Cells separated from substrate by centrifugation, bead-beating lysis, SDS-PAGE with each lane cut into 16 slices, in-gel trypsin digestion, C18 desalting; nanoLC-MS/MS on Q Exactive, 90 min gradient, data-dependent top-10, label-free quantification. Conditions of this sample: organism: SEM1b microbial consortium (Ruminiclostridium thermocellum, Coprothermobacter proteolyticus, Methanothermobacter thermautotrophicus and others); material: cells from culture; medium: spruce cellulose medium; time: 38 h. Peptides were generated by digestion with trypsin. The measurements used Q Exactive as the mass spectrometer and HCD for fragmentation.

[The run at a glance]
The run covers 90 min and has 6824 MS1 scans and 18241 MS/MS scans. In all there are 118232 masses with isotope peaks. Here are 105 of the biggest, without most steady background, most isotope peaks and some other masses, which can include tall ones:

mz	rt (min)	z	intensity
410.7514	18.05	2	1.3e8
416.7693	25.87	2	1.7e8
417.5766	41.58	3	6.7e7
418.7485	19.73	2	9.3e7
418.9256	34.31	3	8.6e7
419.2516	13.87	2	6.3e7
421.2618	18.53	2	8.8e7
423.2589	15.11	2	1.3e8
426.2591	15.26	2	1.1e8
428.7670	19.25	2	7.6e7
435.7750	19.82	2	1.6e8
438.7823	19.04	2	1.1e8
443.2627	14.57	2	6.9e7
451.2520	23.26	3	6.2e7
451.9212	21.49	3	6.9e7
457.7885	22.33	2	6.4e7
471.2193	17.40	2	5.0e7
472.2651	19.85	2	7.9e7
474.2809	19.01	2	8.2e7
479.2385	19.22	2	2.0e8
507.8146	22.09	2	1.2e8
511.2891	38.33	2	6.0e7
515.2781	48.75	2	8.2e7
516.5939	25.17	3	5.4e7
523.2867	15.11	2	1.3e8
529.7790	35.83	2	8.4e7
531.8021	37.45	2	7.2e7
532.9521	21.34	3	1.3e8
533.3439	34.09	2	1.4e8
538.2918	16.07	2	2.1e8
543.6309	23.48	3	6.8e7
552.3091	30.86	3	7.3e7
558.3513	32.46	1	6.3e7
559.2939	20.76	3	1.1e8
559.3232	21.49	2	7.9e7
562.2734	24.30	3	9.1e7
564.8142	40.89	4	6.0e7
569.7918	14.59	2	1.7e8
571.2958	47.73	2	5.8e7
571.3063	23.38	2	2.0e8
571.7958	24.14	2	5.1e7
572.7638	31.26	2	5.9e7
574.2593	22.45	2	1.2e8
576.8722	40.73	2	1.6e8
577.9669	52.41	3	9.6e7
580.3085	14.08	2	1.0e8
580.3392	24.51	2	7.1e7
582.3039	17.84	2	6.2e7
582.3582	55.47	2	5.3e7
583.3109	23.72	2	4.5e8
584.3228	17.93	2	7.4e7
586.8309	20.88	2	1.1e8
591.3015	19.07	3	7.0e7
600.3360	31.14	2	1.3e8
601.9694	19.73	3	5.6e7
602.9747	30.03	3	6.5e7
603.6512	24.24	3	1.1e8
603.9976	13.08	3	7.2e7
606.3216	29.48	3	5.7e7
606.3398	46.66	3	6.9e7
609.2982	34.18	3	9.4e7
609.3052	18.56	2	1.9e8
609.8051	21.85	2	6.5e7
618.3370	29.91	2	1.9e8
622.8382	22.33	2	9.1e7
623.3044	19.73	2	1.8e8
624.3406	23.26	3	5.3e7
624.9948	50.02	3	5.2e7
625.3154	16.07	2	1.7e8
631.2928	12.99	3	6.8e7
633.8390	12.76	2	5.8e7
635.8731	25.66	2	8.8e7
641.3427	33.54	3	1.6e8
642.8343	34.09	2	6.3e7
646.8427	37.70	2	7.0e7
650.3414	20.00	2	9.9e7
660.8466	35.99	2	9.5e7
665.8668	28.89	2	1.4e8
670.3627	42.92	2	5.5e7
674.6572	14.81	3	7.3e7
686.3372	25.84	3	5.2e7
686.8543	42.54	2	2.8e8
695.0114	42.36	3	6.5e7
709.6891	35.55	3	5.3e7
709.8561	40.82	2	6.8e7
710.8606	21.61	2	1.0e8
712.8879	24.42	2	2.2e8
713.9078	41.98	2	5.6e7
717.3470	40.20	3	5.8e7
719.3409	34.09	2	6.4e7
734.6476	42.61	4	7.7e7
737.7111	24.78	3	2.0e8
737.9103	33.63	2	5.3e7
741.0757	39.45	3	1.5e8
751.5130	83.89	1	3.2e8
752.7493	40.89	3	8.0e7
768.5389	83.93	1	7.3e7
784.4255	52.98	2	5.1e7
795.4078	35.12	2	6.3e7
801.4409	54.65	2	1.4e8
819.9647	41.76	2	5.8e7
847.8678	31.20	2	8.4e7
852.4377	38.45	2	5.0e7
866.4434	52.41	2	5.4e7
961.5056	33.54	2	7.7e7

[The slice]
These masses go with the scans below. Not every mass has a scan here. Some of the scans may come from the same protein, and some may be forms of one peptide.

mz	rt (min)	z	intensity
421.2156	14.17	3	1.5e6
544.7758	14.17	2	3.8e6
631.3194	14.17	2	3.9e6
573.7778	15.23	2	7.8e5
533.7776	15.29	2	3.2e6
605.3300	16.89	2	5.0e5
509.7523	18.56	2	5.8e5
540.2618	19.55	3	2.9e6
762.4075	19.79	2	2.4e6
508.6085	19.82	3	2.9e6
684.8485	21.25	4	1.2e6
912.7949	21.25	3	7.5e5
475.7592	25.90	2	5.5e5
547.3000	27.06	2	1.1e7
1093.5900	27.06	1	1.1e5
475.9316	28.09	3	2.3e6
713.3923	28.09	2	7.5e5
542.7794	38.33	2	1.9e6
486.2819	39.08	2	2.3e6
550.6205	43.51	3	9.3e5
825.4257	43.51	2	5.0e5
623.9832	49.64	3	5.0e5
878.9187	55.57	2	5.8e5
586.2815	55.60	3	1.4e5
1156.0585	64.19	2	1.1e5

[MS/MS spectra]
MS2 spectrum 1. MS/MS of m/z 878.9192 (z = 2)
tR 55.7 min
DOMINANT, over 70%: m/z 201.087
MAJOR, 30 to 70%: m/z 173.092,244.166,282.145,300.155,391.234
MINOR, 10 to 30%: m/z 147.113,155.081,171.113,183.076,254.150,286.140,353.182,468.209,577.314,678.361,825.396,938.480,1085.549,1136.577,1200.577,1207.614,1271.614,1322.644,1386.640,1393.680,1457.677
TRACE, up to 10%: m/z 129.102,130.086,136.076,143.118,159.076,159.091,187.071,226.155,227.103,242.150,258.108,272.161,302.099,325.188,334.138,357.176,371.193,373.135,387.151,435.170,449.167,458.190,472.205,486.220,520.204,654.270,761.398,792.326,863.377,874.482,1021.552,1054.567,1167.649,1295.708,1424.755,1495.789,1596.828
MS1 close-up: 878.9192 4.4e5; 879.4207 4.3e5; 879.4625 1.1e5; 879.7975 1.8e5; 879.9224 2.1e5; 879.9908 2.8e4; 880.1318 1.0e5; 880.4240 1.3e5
Ion assignments:
- 147.113: y1 +K
- 244.166: y2 +P
- 391.234: y3 +F
- 577.314: y4 +W
- 678.361: y5 +T
- 825.396: y6 +M(ox)
- 938.480: y7 +I
- 1085.549: y8 +F
- 1200.577: y9 +D
- 1271.614: y10 +A
- 1386.640: y11 +D
- 1457.677: y12 +A
- 201.087: b2 +EA
- 300.155: b3 +V
- 371.193: b4 +A
- 486.220: b5 +D
- 129.102: y1-H2O
- 130.086: y1-NH3
- 226.155: y2-H2O
- 761.398: y6-CH4SO
- 874.482: y7-CH4SO
- 1021.552: y8-CH4SO
- 1136.577: y9-CH4SO
- 1207.614: y10-CH4SO
- 1322.644: y11-CH4SO
- 1393.680: y12-CH4SO
- 183.076: b2-H2O
- 282.145: b3-H2O
- 353.182: b4-H2O
- 468.209: b5-H2O
- 654.270: b7-H2O
- 173.092: a2
- 272.161: a3
- 143.118: AV-CO internal
- 159.076: AD-CO internal
- 171.113: AV internal
- 187.071: AD internal
- 242.150: AVA internal
- 258.108: ADA internal
- 286.140: VAD internal
- 302.099: DAD internal
- 334.138: ADF internal
- 357.176: AVAD internal
- 373.135: ADAD internal
- 435.170: M(ox)TW internal
- 449.167: DADF internal
- 159.091: imm(W)
Match: EAVADADFIM(ox)TWFPK
P(correct): 0.99
Lower-ranked matches: n/a
Protein: 5,10-methenyltetrahydromethanopterin hydrogenase (hmd, O27211, Methanothermobacter thermautotrophicus)

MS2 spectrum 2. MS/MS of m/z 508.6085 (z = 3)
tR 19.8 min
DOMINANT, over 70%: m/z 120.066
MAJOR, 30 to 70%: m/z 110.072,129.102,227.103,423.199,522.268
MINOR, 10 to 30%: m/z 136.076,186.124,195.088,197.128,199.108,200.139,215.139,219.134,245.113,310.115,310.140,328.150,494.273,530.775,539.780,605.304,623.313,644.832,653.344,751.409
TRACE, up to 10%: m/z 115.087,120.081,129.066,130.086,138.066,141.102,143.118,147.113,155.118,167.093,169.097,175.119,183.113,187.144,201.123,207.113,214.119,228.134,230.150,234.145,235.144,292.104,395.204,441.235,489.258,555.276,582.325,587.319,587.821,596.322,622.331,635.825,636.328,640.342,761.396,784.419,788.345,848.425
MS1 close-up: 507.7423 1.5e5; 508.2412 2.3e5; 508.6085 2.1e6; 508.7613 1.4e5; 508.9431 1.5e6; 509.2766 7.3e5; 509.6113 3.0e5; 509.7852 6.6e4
Ion assignments:
- 120.066: y1 +T
- 219.134: y2 +V
- 195.088: b2 +HG
- 310.115: b3 +D
- 423.199: b4 +L
- 522.268: b5 +V
- 623.313: b6 +T
- 751.409: b7 +K
- 489.258: b9^2 +PE
- 539.780: b10^2 +T
- 596.322: b11^2 +L
- 653.344: b12^2 +N
- 201.123: y2-H2O
- 292.104: b3-H2O
- 605.304: b6-H2O
- 530.775: b10-H2O^2
- 587.319: b11-H2O^2
- 644.832: b12-NH3^2
- 167.093: a2
- 395.204: a4
- 494.273: a5
- 186.124: NV-CO internal
- 187.144: TL-CO internal
- 197.128: TL-H2O internal
- 199.108: PE-CO internal
- 200.139: LN-CO internal
- 214.119: NV internal
- 215.139: TL internal
- 227.103: PE internal
- 228.134: LN internal
- 230.150: TK internal
- 310.140: PET-H2O internal
- 328.150: PET internal
- 441.235: PETL internal
- 555.276: PETLN internal
- 110.072: imm(H)
- 587.821: b11-H2O^2 M+1
Match: HGDLVTKPETLNVT
P(correct): 0.99
Lower-ranked matches: n/a
Protein: 5,10-methenyltetrahydromethanopterin hydrogenase (hmd, O27211, Methanothermobacter thermautotrophicus)

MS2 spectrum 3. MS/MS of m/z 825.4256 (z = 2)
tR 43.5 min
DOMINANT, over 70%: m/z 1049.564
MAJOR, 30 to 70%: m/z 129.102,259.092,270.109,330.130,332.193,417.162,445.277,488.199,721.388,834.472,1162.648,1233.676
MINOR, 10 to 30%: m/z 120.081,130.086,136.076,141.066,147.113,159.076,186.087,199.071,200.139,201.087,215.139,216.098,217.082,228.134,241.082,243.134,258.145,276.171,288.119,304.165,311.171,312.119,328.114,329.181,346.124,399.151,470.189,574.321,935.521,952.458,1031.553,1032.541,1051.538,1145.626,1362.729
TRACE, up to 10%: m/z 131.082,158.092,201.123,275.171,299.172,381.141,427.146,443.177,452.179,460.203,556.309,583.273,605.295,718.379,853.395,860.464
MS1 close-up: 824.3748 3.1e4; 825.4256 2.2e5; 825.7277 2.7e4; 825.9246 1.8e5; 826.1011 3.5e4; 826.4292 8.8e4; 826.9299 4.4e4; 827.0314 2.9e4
Ion assignments:
- 147.113: y1 +K
- 275.171: y2 +Q
- 332.193: y3 +G
- 445.277: y4 +L
- 574.321: y5 +E
- 721.388: y6 +F
- 834.472: y7 +L
- 935.521: y8 +T
- 1049.564: y9 +N
- 1162.648: y10 +I
- 1233.676: y11 +A
- 1362.729: y12 +E
- 159.076: b2 +AS
- 288.119: b3 +E
- 417.162: b4 +E
- 488.199: b5 +A
- 129.102: y1-H2O
- 130.086: y1-NH3
- 258.145: y2-NH3
- 556.309: y5-H2O
- 1031.553: y9-H2O
- 1032.541: y9-NH3
- 1145.626: y10-NH3
- 141.066: b2-H2O
- 270.109: b3-H2O
- 399.151: b4-H2O
- 470.189: b5-H2O
- 583.273: b6-H2O
- 131.082: a2
- 460.203: a5
- 158.092: GQ-CO internal
- 186.087: GQ internal
- 199.071: SE-H2O internal
- 200.139: IN-CO internal
- 201.087: EA internal
- 215.139: TL internal
- 216.098: NT internal
- 217.082: SE internal
- 228.134: IN internal
- 241.082: EE-H2O internal
- 243.134: EL internal
- 259.092: EE internal
- 299.172: AIN internal
- 311.171: INT-H2O internal
- 312.119: EEA-H2O internal
- 328.114: SEE-H2O internal
- 329.181: INT internal
- 330.130: EEA internal
- 346.124: SEE internal
- 120.081: imm(F)
Match: ASEEAINTLFELGQK
P(correct): 0.99
Lower-ranked matches: n/a
Protein: 5,10-methenyltetrahydromethanopterin hydrogenase (hmd, O27211, Methanothermobacter thermautotrophicus)

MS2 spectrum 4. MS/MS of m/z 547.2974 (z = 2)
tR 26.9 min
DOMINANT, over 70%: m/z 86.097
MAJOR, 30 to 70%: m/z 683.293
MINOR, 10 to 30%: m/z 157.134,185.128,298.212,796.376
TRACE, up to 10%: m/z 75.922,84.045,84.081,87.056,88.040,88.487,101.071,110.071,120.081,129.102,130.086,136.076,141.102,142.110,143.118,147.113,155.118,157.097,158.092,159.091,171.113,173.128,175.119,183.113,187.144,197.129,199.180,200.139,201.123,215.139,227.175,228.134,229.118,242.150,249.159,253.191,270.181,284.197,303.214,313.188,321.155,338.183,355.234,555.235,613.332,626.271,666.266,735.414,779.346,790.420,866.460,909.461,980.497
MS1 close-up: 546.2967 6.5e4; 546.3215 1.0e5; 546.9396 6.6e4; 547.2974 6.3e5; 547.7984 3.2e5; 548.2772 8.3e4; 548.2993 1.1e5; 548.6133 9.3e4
Ion assignments:
- 175.119: y1 +R
- 338.183: y2 +Y
- 555.235: y4 +GC(cam)
- 626.271: y5 +A
- 683.293: y6 +G
- 796.376: y7 +L
- 909.461: y8 +I
- 980.497: y9 +A
- 185.128: b2 +LA
- 298.212: b3 +I
- 158.092: y1-NH3
- 321.155: y2-NH3
- 666.266: y6-NH3
- 779.346: y7-NH3
- 157.134: a2
- 143.118: LG-CO internal
- 171.113: LG internal
- 199.180: IL-CO internal
- 227.175: IL internal
- 242.150: LGA internal
- 284.197: ILG internal
- 355.234: AILG internal
- 86.097: imm(L/I)
- 136.076: imm(Y)
Match: LAILGAGC(cam)YR
P(correct): 0.99
Lower-ranked matches: n/a
Protein: 5,10-methenyltetrahydromethanopterin hydrogenase (hmd, O27211, Methanothermobacter thermautotrophicus)

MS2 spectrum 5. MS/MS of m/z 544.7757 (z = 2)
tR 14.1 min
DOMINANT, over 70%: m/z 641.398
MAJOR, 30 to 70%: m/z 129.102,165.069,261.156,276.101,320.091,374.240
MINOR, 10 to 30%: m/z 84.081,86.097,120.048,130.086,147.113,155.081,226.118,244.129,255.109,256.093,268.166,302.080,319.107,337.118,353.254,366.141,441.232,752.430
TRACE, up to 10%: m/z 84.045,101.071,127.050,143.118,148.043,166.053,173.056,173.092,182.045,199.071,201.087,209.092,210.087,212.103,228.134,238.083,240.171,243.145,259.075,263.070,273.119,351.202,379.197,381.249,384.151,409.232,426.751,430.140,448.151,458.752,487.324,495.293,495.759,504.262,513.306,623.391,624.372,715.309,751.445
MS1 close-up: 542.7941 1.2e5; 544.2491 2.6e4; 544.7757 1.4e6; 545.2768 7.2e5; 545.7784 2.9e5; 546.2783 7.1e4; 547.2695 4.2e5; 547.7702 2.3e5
Ion assignments:
- 147.113: y1 +K
- 261.156: y2 +N
- 374.240: y3 +I
- 487.324: y4 +I
- 641.398: y6 +PG
- 458.752: y8^2 +M(ox)Q
- 173.056: b2 +GD
- 320.091: b3 +M(ox)
- 448.151: b4 +Q
- 715.309: b7 +PGI
- 129.102: y1-H2O
- 130.086: y1-NH3
- 243.145: y2-H2O
- 244.129: y2-NH3
- 624.372: y6-NH3
- 752.430: y7-NH3
- 426.751: y8-CH4SO^2
- 256.093: b3-CH4SO
- 302.080: b3-H2O
- 384.151: b4-CH4SO
- 430.140: b4-H2O
- 155.081: PG internal
- 226.118: QP internal
- 228.134: IN internal
- 263.070: DM(ox) internal
- 268.166: PGI internal
- 276.101: M(ox)Q internal
- 381.249: PGII internal
- 495.293: PGIIN internal
- 84.045: imm(Q-NH3)
- 84.081: imm(K-NH3)
- 86.097: imm(L/I)
- 101.071: imm(Q)
Match: GDM(ox)QPGIINK
P(correct): 0.99
Lower-ranked matches: n/a
Protein: a variant or close relative of 5,10-methenyltetrahydromethanopterin hydrogenase (hmd, O27211, Methanothermobacter thermautotrophicus)

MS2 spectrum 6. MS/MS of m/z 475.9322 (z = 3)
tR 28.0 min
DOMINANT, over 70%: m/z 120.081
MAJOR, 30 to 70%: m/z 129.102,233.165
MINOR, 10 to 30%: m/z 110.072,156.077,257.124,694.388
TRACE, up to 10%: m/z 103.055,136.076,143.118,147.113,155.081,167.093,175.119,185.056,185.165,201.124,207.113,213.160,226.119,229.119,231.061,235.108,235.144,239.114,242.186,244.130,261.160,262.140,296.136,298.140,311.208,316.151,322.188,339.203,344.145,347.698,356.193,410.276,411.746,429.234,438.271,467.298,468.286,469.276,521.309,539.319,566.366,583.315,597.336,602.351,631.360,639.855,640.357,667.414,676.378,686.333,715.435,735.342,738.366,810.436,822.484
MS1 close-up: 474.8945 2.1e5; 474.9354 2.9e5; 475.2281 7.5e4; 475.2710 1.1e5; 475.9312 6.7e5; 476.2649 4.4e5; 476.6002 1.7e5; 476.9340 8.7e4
Ion assignments:
- 156.077: y1 +H
- 257.124: y2 +T
- 356.193: y3 +V
- 469.276: y4 +I
- 235.144: y4^2
- 597.336: y6 +GA
- 694.388: y7 +P
- 347.698: y7^2
- 822.484: y8 +K
- 411.746: y8^2
- 468.286: y9^2 +I
- 583.315: y11^2 +DD
- 639.855: y12^2 +I
- 261.160: b2 +FI
- 239.114: y2-H2O
- 676.378: y7-H2O
- 233.165: a2
- 155.081: PG internal
- 185.165: IV-CO internal
- 201.124: VT internal
- 213.160: IV internal
- 226.119: PGA internal
- 229.119: ID internal
- 231.061: DD internal
- 242.186: IK internal
- 339.203: PGAI internal
- 344.145: IDD internal
- 438.271: PGAIV internal
- 539.319: PGAIVT internal
- 110.072: imm(H)
- 120.081: imm(F)
- 640.357: y12^2 M+1
Match: FIDDIKPGAIVTH
P(correct): 0.99
Lower-ranked matches: n/a
Protein: 5,10-methenyltetrahydromethanopterin hydrogenase (hmd, O27211, Methanothermobacter thermautotrophicus)

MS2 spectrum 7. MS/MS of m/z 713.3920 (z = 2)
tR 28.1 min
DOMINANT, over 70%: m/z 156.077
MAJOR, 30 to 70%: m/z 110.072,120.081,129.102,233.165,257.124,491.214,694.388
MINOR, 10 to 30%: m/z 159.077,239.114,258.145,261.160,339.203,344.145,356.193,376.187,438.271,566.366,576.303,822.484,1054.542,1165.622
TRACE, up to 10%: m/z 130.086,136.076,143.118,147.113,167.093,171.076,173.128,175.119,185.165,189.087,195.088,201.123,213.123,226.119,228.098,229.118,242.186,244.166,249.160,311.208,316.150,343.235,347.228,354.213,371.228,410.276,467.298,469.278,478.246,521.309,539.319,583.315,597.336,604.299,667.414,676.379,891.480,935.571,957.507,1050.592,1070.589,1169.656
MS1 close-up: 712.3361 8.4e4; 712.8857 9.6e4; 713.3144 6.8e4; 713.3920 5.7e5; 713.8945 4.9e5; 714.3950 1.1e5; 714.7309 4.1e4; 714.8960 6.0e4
The same neutral mass as scan 6, at another charge and at about the same time. Shared peaks include that scan's y1, y2, y3, y4, y6, y7, y8 and y11^2.
Ion assignments:
- 156.077: y1 +H
- 257.124: y2 +T
- 356.193: y3 +V
- 469.278: y4 +I
- 597.336: y6 +GA
- 694.388: y7 +P
- 822.484: y8 +K
- 935.571: y9 +I
- 1050.592: y10 +D
- 1165.622: y11 +D
- 583.315: y11^2
- 261.160: b2 +FI
- 376.187: b3 +D
- 491.214: b4 +D
- 604.299: b5 +I
- 957.507: b9
- 1070.589: b10 +I
- 1169.656: b11 +V
- 239.114: y2-H2O
- 676.379: y7-H2O
- 233.165: a2
- 576.303: a5
- 173.128: VT-CO internal
- 201.123: VT internal
- 226.119: PGA internal
- 229.118: ID internal
- 242.186: IK internal
- 339.203: PGAI internal
- 344.145: IDD internal
- 354.213: KPGA internal
- 438.271: PGAIV internal
- 539.319: PGAIVT internal
- 110.072: imm(H)
- 120.081: imm(F)
Match: FIDDIKPGAIVTH
P(correct): 0.99
Lower-ranked matches: n/a
Protein: 5,10-methenyltetrahydromethanopterin hydrogenase (hmd, O27211, Methanothermobacter thermautotrophicus)

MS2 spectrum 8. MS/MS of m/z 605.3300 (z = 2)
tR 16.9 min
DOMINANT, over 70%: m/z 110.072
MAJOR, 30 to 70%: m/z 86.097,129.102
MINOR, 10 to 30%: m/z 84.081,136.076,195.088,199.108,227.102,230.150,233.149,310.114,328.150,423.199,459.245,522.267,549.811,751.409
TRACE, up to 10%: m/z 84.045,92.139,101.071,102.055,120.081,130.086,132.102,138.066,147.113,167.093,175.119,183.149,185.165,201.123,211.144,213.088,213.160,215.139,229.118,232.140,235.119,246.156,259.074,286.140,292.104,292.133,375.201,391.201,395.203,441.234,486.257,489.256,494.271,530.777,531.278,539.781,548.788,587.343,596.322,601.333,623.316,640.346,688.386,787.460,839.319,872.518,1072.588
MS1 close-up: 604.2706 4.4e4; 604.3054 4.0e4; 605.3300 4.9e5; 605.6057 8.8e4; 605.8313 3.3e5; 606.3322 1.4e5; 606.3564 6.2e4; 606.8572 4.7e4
Relative to scan 2, the neutral mass is about 314.16 Da lighter. Shared peaks include that scan's b2, b3, b4, b5, b6, b7, b9^2 and b10^2.
Ion assignments:
- 132.102: y1 +L
- 233.149: y2 +T
- 459.245: y4 +PE
- 587.343: y5 +K
- 688.386: y6 +T
- 787.460: y7 +V
- 1072.588: y10 +GDL
- 195.088: b2 +HG
- 310.114: b3 +D
- 423.199: b4 +L
- 522.267: b5 +V
- 623.316: b6 +T
- 751.409: b7 +K
- 489.256: b9^2 +PE
- 539.781: b10^2 +T
- 215.139: y2-H2O
- 441.234: y4-H2O
- 292.104: b3-H2O
- 530.777: b10-H2O^2
- 167.093: a2
- 395.203: a4
- 494.271: a5
- 596.322: prec-H2O^2
- 185.165: LV-CO internal
- 199.108: PE-CO internal
- 201.123: VT internal
- 213.160: LV internal
- 227.102: PE internal
- 229.118: DL internal
- 230.150: TK internal
- 286.140: GDL internal
- 328.150: PET internal
- 84.045: imm(E-H2O)
- 84.081: imm(K-NH3)
- 86.097: imm(L/I)
- 102.055: imm(E)
- 110.072: imm(H)
- 531.278: b10-H2O^2 M+1
Match: HGDLVTKPETL
P(correct): 0.99
Lower-ranked matches: n/a
Protein: 5,10-methenyltetrahydromethanopterin hydrogenase (hmd, O27211, Methanothermobacter thermautotrophicus)

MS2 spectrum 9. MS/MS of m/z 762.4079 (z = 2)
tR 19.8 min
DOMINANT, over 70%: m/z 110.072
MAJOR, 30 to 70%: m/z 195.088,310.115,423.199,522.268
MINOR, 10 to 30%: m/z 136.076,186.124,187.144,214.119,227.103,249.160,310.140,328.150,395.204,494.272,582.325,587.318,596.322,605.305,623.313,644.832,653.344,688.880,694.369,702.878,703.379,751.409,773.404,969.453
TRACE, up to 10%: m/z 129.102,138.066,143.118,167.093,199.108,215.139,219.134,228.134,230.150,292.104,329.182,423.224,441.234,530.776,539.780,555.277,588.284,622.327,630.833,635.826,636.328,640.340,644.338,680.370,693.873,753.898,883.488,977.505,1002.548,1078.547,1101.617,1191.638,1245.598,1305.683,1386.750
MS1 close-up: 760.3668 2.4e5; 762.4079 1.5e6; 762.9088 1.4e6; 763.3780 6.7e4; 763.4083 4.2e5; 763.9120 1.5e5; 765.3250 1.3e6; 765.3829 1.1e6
The same neutral mass as scan 2, in a different charge state and at about the same time. Shared peaks include that scan's b4, b5, b6, b7, b10^2, b11^2, b12^2 and y2.
Ion assignments:
- 219.134: y2 +VT
- 773.404: y7
- 1002.548: y9 +TK
- 1101.617: y10 +V
- 1386.750: y13 +GDL
- 693.873: y13^2
- 195.088: b2 +HG
- 310.115: b3 +D
- 423.199: b4 +L
- 522.268: b5 +V
- 623.313: b6 +T
- 751.409: b7 +K
- 977.505: b9 +PE
- 1078.547: b10 +T
- 539.780: b10^2
- 1191.638: b11 +L
- 596.322: b11^2
- 1305.683: b12 +N
- 653.344: b12^2
- 702.878: b13^2 +V
- 883.488: y8-H2O
- 292.104: b3-H2O
- 605.305: b6-H2O
- 530.776: b10-H2O^2
- 587.318: b11-H2O^2
- 644.338: b12-H2O^2
- 644.832: b12-NH3^2
- 694.369: b13-NH3^2
- 167.093: a2
- 395.204: a4
- 494.272: a5
- 753.898: prec-NH3^2
- 186.124: NV-CO internal
- 187.144: TL-CO internal
- 199.108: PE-CO internal
- 214.119: NV internal
- 215.139: TL internal
- 227.103: PE internal
- 228.134: LN internal
- 230.150: TK internal
- 310.140: PET-H2O internal
- 328.150: PET internal
- 329.182: TLN internal
- 441.234: PETL internal
- 555.277: PETLN internal
- 110.072: imm(H)
- 703.379: b13^2 M+1
Match: HGDLVTKPETLNVT
P(correct): 0.99
Lower-ranked matches: n/a
Protein: 5,10-methenyltetrahydromethanopterin hydrogenase (hmd, O27211, Methanothermobacter thermautotrophicus)

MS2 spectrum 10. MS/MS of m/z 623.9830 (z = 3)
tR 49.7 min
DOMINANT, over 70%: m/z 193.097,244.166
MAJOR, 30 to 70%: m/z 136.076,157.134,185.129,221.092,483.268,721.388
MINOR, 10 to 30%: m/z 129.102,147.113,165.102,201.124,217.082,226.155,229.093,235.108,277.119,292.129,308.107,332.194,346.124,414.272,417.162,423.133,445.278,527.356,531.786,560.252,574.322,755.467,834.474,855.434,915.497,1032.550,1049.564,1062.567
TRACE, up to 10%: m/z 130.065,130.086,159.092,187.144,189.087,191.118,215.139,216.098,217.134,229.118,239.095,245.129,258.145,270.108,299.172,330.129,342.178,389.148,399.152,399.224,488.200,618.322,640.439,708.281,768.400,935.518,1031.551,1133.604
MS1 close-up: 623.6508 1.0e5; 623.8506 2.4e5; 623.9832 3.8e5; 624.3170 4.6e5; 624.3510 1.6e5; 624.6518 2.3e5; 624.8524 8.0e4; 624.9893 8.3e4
Against scan 3, the neutral mass is about 220.09 Da heavier. The peaks in common include that scan's y1, y3, y4, y5, y6, y7, y8 and y9. Moved by the same mass: scan 3's b5 to 708.281 (b7 here).
Ion assignments:
- 147.113: y1 +K
- 332.194: y3 +GQ
- 445.278: y4 +L
- 574.322: y5 +E
- 721.388: y6 +F
- 834.474: y7 +L
- 935.518: y8 +T
- 1049.564: y9 +N
- 221.092: b2 +GY
- 292.129: b3 +A
- 708.281: b7
- 129.102: y1-H2O
- 130.086: y1-NH3
- 258.145: y2-NH3
- 1031.551: y9-H2O
- 193.097: a2
- 299.172: AIN internal
- 330.129: EEA internal
- 346.124: SEE internal
- 417.162: ASEE internal
- 136.076: imm(Y)
Match: GYASEEAINTLFELGQK
P(correct): 0.99
Lower-ranked matches: n/a
Protein: 5,10-methenyltetrahydromethanopterin hydrogenase (hmd, O27211, Methanothermobacter thermautotrophicus)

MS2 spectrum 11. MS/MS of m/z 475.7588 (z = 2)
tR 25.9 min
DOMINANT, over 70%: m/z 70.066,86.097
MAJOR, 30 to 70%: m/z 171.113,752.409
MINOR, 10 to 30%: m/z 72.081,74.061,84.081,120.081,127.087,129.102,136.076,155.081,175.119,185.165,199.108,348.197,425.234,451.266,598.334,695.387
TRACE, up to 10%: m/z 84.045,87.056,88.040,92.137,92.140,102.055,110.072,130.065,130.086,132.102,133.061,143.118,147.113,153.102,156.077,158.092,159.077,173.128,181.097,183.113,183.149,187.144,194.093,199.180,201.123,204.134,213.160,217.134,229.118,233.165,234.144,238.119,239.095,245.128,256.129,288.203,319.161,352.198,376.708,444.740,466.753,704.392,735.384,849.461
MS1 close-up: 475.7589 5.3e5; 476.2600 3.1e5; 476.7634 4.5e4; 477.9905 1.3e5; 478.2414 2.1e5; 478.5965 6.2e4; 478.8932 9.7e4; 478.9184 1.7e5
Ion assignments:
- 175.119: y1 +R
- 288.203: y2 +L
- 451.266: y3 +Y
- 598.334: y4 +F
- 695.387: y5 +P
- 348.197: y5^2
- 752.409: y6 +G
- 376.708: y6^2
- 849.461: y7 +P
- 425.234: y7^2
- 199.108: b2 +TP
- 256.129: b3 +G
- 158.092: y1-NH3
- 735.384: y6-NH3
- 181.097: b2-H2O
- 238.119: b3-H2O
- 74.061: a1
- 171.113: a2
- 466.753: prec-H2O^2
- 127.087: PG-CO internal
- 155.081: PG internal
- 217.134: PF-CO internal
- 245.128: PF internal
- 70.066: imm(P)
- 86.097: imm(L/I)
- 120.081: imm(F)
- 136.076: imm(Y)
Match: TPGPFYLR
P(correct): 0.99
Lower-ranked matches: n/a
Protein: Transketolase central region (Cthe_2705, A3DIX5, Acetivibrio thermocellus)

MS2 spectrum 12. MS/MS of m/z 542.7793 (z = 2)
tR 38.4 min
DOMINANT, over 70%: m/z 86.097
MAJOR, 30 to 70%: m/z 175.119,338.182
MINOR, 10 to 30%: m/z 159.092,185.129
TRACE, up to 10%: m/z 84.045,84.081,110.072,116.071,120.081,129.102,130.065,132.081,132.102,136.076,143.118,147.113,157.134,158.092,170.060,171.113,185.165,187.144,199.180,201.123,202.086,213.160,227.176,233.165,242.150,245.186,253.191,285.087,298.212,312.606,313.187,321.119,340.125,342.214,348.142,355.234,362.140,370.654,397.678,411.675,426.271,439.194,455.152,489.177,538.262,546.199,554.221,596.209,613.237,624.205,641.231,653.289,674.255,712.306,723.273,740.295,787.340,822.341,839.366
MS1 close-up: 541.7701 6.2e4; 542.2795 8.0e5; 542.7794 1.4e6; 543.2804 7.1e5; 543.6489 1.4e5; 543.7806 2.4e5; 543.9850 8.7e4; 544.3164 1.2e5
Against scan 4, the neutral mass is about 9.04 Da lighter. Recurring here: that scan's b2, b3, y1 and y2. Shifted by that mass: scan 4's y4 to 546.199, y6 to 674.255, y7 to 787.340.
Ion assignments:
- 175.119: y1 +R
- 338.182: y2 +Y
- 489.177: y3 +C(triox)
- 546.199: y4 +G
- 674.255: y6 +GA
- 787.340: y7 +L
- 185.129: b2 +LA
- 298.212: b3 +I
- 158.092: y1-NH3
- 157.134: a2
- 143.118: LG-CO internal
- 171.113: LG internal
- 199.180: IL-CO internal
- 227.176: IL internal
- 242.150: LGA internal
- 355.234: AILG internal
- 86.097: imm(L/I)
- 136.076: imm(Y)
Match: LAILGAGC(triox)YR
P(correct): 0.90
Lower-ranked matches: n/a
Protein: 5,10-methenyltetrahydromethanopterin hydrogenase (hmd, O27211, Methanothermobacter thermautotrophicus)

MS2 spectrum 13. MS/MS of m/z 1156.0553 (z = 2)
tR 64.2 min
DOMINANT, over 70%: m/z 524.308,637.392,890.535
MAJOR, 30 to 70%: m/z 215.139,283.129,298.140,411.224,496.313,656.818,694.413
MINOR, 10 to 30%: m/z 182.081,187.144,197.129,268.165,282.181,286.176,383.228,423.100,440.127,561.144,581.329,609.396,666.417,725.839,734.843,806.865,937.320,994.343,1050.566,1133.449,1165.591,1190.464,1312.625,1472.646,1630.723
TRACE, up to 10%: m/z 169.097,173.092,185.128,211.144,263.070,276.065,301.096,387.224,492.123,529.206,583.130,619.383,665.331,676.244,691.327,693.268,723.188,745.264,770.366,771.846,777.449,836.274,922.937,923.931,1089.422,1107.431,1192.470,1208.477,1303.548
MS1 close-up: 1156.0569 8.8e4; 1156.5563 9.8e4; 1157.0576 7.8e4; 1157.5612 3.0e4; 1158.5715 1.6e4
Ion assignments:
- 182.081: y1 +Y
- 283.129: y2 +T
- 211.144: b2 +LP
- 282.181: b3 +A
- 411.224: b4 +E
- 524.308: b5 +L
- 637.392: b6 +L
- 694.413: b7 +G
- 890.535: b9 +PV
- 1050.566: b10 +C(cam)
- 1165.591: b11 +D
- 1312.625: b12 +M(ox)
- 1472.646: b13 +C(cam)
- 1630.723: b15 +SA
- 619.383: b6-H2O
- 383.228: a4
- 496.313: a5
- 609.396: a6
- 666.417: a7
- 169.097: PA internal
- 173.092: TA internal
- 185.128: AL internal
- 187.144: LT-CO internal
- 197.129: PV internal
- 215.139: LT internal
- 263.070: DM(ox) internal
- 268.165: LGP internal
- 276.065: C(cam)D internal
- 286.176: ALT internal
- 298.140: PAE internal
- 387.224: TAIT internal
- 423.100: C(cam)DM(ox) internal
- 581.329: PAELLG internal
- 583.130: C(cam)DM(ox)C(cam) internal
Match: LPAELLGPVC(cam)DM(ox)C(cam)SALTAITY
P(correct): 0.99
Lower-ranked matches: n/a
Protein: 5,10-methenyltetrahydromethanopterin hydrogenase (hmd, O27211, Methanothermobacter thermautotrophicus)

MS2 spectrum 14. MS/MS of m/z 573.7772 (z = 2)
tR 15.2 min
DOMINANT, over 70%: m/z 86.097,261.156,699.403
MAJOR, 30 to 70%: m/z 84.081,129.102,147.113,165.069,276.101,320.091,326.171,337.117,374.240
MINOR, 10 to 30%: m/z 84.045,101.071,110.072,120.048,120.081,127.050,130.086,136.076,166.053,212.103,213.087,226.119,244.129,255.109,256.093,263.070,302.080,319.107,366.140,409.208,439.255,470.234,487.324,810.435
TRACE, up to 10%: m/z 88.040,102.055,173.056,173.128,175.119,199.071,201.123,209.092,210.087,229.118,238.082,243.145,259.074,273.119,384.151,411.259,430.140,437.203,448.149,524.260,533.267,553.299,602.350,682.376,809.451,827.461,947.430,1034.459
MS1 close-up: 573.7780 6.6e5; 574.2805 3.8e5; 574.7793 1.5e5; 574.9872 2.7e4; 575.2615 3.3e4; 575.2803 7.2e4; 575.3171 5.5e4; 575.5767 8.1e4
Ion assignments:
- 147.113: y1 +K
- 261.156: y2 +N
- 374.240: y3 +I
- 487.324: y4 +I
- 602.350: y5 +D
- 699.403: y6 +P
- 827.461: y7 +Q
- 173.056: b2 +GD
- 320.091: b3 +M(ox)
- 448.149: b4 +Q
- 129.102: y1-H2O
- 130.086: y1-NH3
- 243.145: y2-H2O
- 244.129: y2-NH3
- 682.376: y6-NH3
- 809.451: y7-H2O
- 810.435: y7-NH3
- 256.093: b3-CH4SO
- 302.080: b3-H2O
- 384.151: b4-CH4SO
- 430.140: b4-H2O
- 201.123: DI-CO internal
- 213.087: PD internal
- 226.119: QP internal
- 229.118: DI internal
- 263.070: DM(ox) internal
- 276.101: M(ox)Q internal
- 326.171: PDI internal
- 439.255: PDII internal
- 553.299: PDIIN internal
- 84.045: imm(Q-NH3)
- 84.081: imm(K-NH3)
- 86.097: imm(L/I)
- 88.040: imm(D)
- 101.071: imm(Q)
Match: GDM(ox)QPDIINK
P(correct): 0.99
Lower-ranked matches: n/a
Protein: a variant or close relative of 5,10-methenyltetrahydromethanopterin hydrogenase (hmd, O27211, Methanothermobacter thermautotrophicus)

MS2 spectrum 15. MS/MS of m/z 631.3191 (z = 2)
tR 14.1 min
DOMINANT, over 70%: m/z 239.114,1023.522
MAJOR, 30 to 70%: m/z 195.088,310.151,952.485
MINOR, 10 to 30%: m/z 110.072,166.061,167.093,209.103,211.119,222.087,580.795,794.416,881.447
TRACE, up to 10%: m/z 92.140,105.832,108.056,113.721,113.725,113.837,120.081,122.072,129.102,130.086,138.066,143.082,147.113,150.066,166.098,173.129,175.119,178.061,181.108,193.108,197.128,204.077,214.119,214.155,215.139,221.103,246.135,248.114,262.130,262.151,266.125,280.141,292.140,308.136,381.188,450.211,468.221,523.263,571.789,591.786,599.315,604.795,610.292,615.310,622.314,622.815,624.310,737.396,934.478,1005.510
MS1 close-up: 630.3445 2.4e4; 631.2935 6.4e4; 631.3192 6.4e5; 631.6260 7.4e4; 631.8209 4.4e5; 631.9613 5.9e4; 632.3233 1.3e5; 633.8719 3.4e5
Ion assignments:
- 175.119: y1 +R
- 262.151: y2 +S
- 523.263: y4 +NF
- 624.310: y5 +T
- 737.396: y6 +I
- 794.416: y7 +G
- 881.447: y8 +S
- 952.485: y9 +A
- 1023.522: y10 +A
- 580.795: y11^2 +H
- 239.114: b2 +TH
- 310.151: b3 +A
- 381.188: b4 +A
- 468.221: b5 +S
- 934.478: y9-H2O
- 1005.510: y10-H2O
- 571.789: y11-H2O^2
- 221.103: b2-H2O
- 292.140: b3-H2O
- 450.211: b5-H2O
- 211.119: a2
- 622.314: prec-H2O^2
- 143.082: AA internal
- 181.108: HA-CO internal
- 197.128: IT-H2O internal
- 209.103: HA internal
- 215.139: IT internal
- 280.141: HAA internal
- 110.072: imm(H)
- 120.081: imm(F)
- 622.815: prec-H2O^2 M+1
Match: THAASGITNFSR
P(correct): 0.99
Lower-ranked matches: n/a
Protein: 5,10-methenyltetrahydromethanopterin hydrogenase (hmd, O27211, Methanothermobacter thermautotrophicus)

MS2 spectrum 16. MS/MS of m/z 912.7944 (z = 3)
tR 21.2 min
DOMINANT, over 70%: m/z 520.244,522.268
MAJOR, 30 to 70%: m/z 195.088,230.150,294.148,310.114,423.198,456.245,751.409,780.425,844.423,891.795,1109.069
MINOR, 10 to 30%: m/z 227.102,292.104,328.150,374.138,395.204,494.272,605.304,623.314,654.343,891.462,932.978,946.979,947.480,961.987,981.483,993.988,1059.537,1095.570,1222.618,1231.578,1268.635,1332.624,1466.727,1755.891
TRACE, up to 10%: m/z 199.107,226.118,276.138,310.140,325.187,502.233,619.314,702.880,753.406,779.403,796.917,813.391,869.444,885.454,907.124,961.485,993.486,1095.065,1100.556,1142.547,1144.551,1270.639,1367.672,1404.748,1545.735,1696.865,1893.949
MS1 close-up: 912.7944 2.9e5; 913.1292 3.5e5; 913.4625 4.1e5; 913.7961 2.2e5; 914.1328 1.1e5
Compared with scan 2, the neutral mass is about 1212.56 Da heavier. Recurring here: scan 2's b2, b3, b4, b5, b6 and b7. Moved by the same mass: that scan's y1 to 1332.624 (y12 here).
Ion assignments:
- 294.148: y2 +M(ox)K
- 520.244: y4 +PE
- 619.314: y5 +V
- 844.423: y8 +PGA
- 981.483: y9 +H
- 1144.551: y10 +Y
- 1231.578: y11 +S
- 1332.624: y12 +T
- 1545.735: y14 +NV
- 993.486: y18^2
- 195.088: b2 +HG
- 310.114: b3 +D
- 423.198: b4 +L
- 522.268: b5 +V
- 623.314: b6 +T
- 751.409: b7 +K
- 1404.748: b13
- 702.880: b13^2
- 753.406: b14^2 +T
- 796.917: b15^2 +S
- 1755.891: b16 +Y
- 946.979: b17^2 +H
- 1059.537: b20^2 +PGA
- 1109.069: b21^2 +V
- 230.150: y2-CH4SO
- 276.138: y2-H2O
- 456.245: y4-CH4SO
- 502.233: y4-H2O
- 780.425: y8-CH4SO
- 1268.635: y12-CH4SO
- 961.485: y18-CH4SO^2
- 292.104: b3-H2O
- 605.304: b6-H2O
- 869.444: b16-H2O^2
- 1100.556: b21-NH3^2
- 395.204: a4
- 494.272: a5
- 891.462: prec-CH4SO^3
- 907.124: prec-NH3^3
- 199.107: PE-CO internal
- 226.118: PGA internal
- 227.102: PE internal
- 310.140: PET-H2O internal
- 325.187: PGAV internal
- 328.150: PET internal
- 374.138: PEM(ox) internal
- 654.343: PETLNV internal
- 891.795: prec-CH4SO^3 M+1
- 947.480: b17^2 M+1
- 961.987: y18-CH4SO^2 M+1
- 993.988: y18^2 M+1
Match: HGDLVTKPETLNVTSYHPGAVPEM(ox)K
P(correct): 0.99
Lower-ranked matches: n/a
Protein: 5,10-methenyltetrahydromethanopterin hydrogenase (hmd, O27211, Methanothermobacter thermautotrophicus)

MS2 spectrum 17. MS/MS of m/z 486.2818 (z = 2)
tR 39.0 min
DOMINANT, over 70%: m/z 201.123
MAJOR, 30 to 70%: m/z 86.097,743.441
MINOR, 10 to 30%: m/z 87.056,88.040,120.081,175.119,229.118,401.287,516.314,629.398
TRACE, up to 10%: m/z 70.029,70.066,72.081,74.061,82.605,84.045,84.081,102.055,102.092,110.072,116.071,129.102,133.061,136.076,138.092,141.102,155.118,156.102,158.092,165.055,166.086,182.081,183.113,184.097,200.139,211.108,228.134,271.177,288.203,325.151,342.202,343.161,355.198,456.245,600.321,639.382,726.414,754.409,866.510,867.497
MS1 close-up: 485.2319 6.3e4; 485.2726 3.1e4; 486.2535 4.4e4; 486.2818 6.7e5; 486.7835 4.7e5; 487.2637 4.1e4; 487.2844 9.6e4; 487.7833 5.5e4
Ion assignments:
- 175.119: y1 +R
- 288.203: y2 +I
- 516.314: y4 +ID
- 629.398: y5 +I
- 743.441: y6 +N
- 229.118: b2 +DL
- 343.161: b3 +N
- 456.245: b4 +I
- 158.092: y1-NH3
- 271.177: y2-NH3
- 726.414: y6-NH3
- 211.108: b2-H2O
- 325.151: b3-H2O
- 88.040: a1
- 201.123: a2
- 200.139: LN-CO internal
- 228.134: LN internal
- 342.202: IID internal
- 86.097: imm(L/I)
- 87.056: imm(N)
Match: DLNIIDIR
P(correct): 0.90
Lower-ranked matches: n/a
Protein: Ribosomal silencing factor RsfS (rsfS, A3DEU1, Acetivibrio thermocellus)

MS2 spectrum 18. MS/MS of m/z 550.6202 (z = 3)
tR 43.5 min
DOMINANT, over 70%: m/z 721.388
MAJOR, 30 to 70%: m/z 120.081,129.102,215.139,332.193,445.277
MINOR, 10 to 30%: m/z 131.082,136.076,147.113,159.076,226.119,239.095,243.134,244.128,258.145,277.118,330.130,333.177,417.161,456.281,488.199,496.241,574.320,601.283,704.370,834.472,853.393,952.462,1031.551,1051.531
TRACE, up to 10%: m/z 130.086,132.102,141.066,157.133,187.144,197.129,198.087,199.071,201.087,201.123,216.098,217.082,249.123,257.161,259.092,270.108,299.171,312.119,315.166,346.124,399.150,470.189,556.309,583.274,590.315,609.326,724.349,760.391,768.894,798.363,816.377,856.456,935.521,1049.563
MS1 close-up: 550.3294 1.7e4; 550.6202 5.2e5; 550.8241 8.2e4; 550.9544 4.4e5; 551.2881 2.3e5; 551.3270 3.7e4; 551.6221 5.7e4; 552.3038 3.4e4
The same neutral mass as scan 3, in a different charge state and at about the same time. Shared peaks include scan 3's y1, y3, y4, y5, y6, y7, y8 and y9.
Ion assignments:
- 147.113: y1 +K
- 332.193: y3 +GQ
- 445.277: y4 +L
- 574.320: y5 +E
- 721.388: y6 +F
- 834.472: y7 +L
- 935.521: y8 +T
- 1049.563: y9 +N
- 159.076: b2 +AS
- 417.161: b4 +EE
- 488.199: b5 +A
- 601.283: b6 +I
- 816.377: b8 +NT
- 129.102: y1-H2O
- 130.086: y1-NH3
- 257.161: y2-H2O
- 258.145: y2-NH3
- 315.166: y3-NH3
- 556.309: y5-H2O
- 1031.551: y9-H2O
- 141.066: b2-H2O
- 270.108: b3-H2O
- 399.150: b4-H2O
- 470.189: b5-H2O
- 583.274: b6-H2O
- 798.363: b8-H2O
- 131.082: a2
- 187.144: TL-CO internal
- 197.129: TL-H2O internal
- 198.087: NT-H2O internal
- 199.071: SE-H2O internal
- 201.087: EA internal
- 215.139: TL internal
- 216.098: NT internal
- 217.082: SE internal
- 243.134: EL internal
- 249.123: FE-CO internal
- 259.092: EE internal
- 277.118: FE internal
- 299.171: AIN internal
- 312.119: EEA-H2O internal
- 330.130: EEA internal
- 346.124: SEE internal
- 120.081: imm(F)
Match: ASEEAINTLFELGQK
P(correct): 0.99
Lower-ranked matches: n/a
Protein: 5,10-methenyltetrahydromethanopterin hydrogenase (hmd, O27211, Methanothermobacter thermautotrophicus)

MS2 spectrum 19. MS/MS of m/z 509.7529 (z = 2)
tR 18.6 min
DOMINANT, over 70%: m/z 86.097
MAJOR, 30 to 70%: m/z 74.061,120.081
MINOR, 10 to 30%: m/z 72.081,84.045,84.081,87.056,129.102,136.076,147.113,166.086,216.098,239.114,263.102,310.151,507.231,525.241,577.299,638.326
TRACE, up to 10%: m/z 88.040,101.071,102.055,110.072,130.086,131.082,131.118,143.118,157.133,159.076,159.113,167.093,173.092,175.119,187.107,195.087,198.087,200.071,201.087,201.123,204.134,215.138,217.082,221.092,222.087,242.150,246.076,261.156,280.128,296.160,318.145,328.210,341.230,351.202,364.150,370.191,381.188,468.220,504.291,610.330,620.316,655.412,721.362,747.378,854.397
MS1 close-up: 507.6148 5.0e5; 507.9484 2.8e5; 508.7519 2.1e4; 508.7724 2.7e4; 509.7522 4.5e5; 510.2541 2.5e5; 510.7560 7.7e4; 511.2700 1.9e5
Compared with scan 15, this peptide measures about 243.13 Da lighter. The peaks in common include that scan's b2, b3, b4 and b5. Shifted by that mass: that scan's y4 to 280.128 (y2 here).
Ion assignments:
- 166.086: y1 +F
- 280.128: y2 +N
- 239.114: b2 +TH
- 310.151: b3 +A
- 381.188: b4 +A
- 468.220: b5 +S
- 525.241: b6 +G
- 638.326: b7 +I
- 370.191: b8^2 +T
- 263.102: y2-NH3
- 364.150: y3-NH3
- 507.231: b6-H2O
- 620.316: b7-H2O
- 721.362: b8-H2O
- 74.061: a1
- 610.330: a7
- 131.082: AS-CO internal
- 159.076: AS internal
- 198.087: TN-H2O internal
- 215.138: IT internal
- 216.098: TN internal
- 86.097: imm(L/I)
- 87.056: imm(N)
- 110.072: imm(H)
- 120.081: imm(F)
Match: THAASGITNF
P(correct): 0.99
Lower-ranked matches: n/a
Protein: 5,10-methenyltetrahydromethanopterin hydrogenase (hmd, O27211, Methanothermobacter thermautotrophicus)

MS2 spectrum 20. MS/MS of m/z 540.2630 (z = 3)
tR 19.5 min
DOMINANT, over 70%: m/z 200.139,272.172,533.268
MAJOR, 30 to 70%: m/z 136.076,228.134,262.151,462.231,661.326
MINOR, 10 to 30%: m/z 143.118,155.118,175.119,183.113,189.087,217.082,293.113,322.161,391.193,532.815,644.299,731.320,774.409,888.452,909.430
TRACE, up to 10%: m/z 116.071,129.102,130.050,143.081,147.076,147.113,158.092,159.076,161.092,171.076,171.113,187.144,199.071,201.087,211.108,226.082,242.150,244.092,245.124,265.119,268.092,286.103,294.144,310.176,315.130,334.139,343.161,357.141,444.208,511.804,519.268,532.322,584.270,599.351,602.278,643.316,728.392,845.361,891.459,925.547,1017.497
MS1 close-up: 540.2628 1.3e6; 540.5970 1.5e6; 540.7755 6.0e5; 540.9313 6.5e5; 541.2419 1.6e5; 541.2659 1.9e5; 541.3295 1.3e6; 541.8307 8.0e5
Ion assignments:
- 175.119: y1 +R
- 262.151: y2 +S
- 391.193: y3 +E
- 462.231: y4 +A
- 533.268: y5 +A
- 661.326: y6 +Q
- 774.409: y7 +L
- 888.452: y8 +N
- 1017.497: y9 +E
- 228.134: b2 +NL
- 343.161: b3 +D
- 158.092: y1-NH3
- 245.124: y2-NH3
- 643.316: y6-H2O
- 644.299: y6-NH3
- 322.161: y6-H2O^2
- 211.108: b2-NH3
- 200.139: a2
- 143.081: AA internal
- 189.087: ES-CO internal
- 199.071: ES-H2O internal
- 201.087: AE internal
- 217.082: ES internal
- 226.082: EN-H2O internal
- 242.150: LQ internal
- 244.092: EN internal
- 315.130: AEN internal
Match: NLDNAAENLQAAESR isolated at M+3
P(correct): 0.70
Lower-ranked matches: NLDN(deam)AAENLQAAESR isolated at M+2 [0.20]
Protein: Flagellin (SAMN05660923_00219, A0A1H2QU08, Tepidimicrobium xylanilyticum)

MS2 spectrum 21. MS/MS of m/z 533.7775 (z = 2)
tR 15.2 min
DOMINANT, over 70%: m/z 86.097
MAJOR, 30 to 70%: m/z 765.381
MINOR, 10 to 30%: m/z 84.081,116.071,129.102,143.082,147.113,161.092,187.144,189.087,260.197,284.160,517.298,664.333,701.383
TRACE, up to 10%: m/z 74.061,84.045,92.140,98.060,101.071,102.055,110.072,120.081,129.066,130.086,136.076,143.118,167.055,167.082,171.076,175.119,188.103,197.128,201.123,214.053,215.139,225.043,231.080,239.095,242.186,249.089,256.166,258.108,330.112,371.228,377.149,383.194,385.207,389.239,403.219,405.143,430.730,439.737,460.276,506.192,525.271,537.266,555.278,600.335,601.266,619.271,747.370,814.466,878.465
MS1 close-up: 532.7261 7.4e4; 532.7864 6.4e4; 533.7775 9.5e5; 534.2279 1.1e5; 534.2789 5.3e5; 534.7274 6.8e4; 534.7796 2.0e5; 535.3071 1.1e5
Ion assignments:
- 147.113: y1 +K
- 260.197: y2 +L
- 389.239: y3 +E
- 460.276: y4 +A
- 517.298: y5 +G
- 664.333: y6 +M(ox)
- 765.381: y7 +T
- 383.194: y7^2
- 878.465: y8 +I
- 439.737: y8^2
- 189.087: b2 +ST
- 403.219: b4 +IT
- 129.102: y1-H2O
- 130.086: y1-NH3
- 242.186: y2-H2O
- 371.228: y3-H2O
- 600.335: y6-CH4SO
- 701.383: y7-CH4SO
- 747.370: y7-H2O
- 814.466: y8-CH4SO
- 430.730: y8-H2O^2
- 171.076: b2-H2O
- 284.160: b3-H2O
- 385.207: b4-H2O
- 161.092: a2
- 101.071: GA-CO internal
- 129.066: GA internal
- 187.144: TI-CO internal
- 197.128: TI-H2O internal
- 215.139: TI internal
- 231.080: TM(ox)-H2O internal
- 249.089: TM(ox) internal
- 258.108: GAE internal
- 377.149: TM(ox)GA internal
- 405.143: M(ox)GAE internal
- 74.061: imm(T)
- 84.045: imm(E-H2O)
- 84.081: imm(K-NH3)
- 86.097: imm(L/I)
- 102.055: imm(E)
Match: STITM(ox)GAELK
P(correct): 0.99
Lower-ranked matches: n/a
Protein: 5,10-methenyltetrahydromethanopterin hydrogenase (hmd, O27211, Methanothermobacter thermautotrophicus)

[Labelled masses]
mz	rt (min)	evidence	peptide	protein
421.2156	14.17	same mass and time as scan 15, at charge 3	THAASGITNFSR	hmd
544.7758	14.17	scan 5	GDM(ox)QPGIINK	a variant or close relative of hmd
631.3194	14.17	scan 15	THAASGITNFSR	hmd
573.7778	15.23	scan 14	GDM(ox)QPDIINK	a variant or close relative of hmd
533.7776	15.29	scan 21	STITM(ox)GAELK	hmd
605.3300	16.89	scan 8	HGDLVTKPETL	hmd
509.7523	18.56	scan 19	THAASGITNF	hmd
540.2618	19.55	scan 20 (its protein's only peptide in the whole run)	NLDNAAENLQAAESR isolated at M+3 (uncertain)	Flagellin (A0A1H2QU08) (rests on one peptide)
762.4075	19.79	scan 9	HGDLVTKPETLNVT	hmd
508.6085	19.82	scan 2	HGDLVTKPETLNVT	hmd
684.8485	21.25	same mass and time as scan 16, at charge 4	HGDLVTKPETLNVTSYHPGAVPEM(ox)K	hmd
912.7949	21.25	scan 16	HGDLVTKPETLNVTSYHPGAVPEM(ox)K	hmd
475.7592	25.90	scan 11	TPGPFYLR	Transketolase central region (A3DIX5)
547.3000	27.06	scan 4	LAILGAGC(cam)YR	hmd
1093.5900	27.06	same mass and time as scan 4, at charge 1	LAILGAGC(cam)YR	hmd
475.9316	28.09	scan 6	FIDDIKPGAIVTH	hmd
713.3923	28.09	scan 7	FIDDIKPGAIVTH	hmd
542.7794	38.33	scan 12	LAILGAGC(triox)YR	hmd
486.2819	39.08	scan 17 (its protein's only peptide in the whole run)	DLNIIDIR	rsfS (rests on one peptide)
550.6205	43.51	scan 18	ASEEAINTLFELGQK	hmd
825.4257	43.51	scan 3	ASEEAINTLFELGQK	hmd
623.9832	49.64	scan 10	GYASEEAINTLFELGQK	hmd
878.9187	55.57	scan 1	EAVADADFIM(ox)TWFPK	hmd
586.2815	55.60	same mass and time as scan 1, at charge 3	EAVADADFIM(ox)TWFPK	hmd
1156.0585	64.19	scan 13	LPAELLGPVC(cam)DM(ox)C(cam)SALTAITY	hmd

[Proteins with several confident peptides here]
- Scans 1, 2, 3, 4, 5, 6, 7, 8, 9, 10, 12, 13, 14, 15, 16, 18, 19 and 21: 14 peptides of 5,10-methenyltetrahydromethanopterin hydrogenase (hmd, O27211, Methanothermobacter thermautotrophicus) or of its close relatives.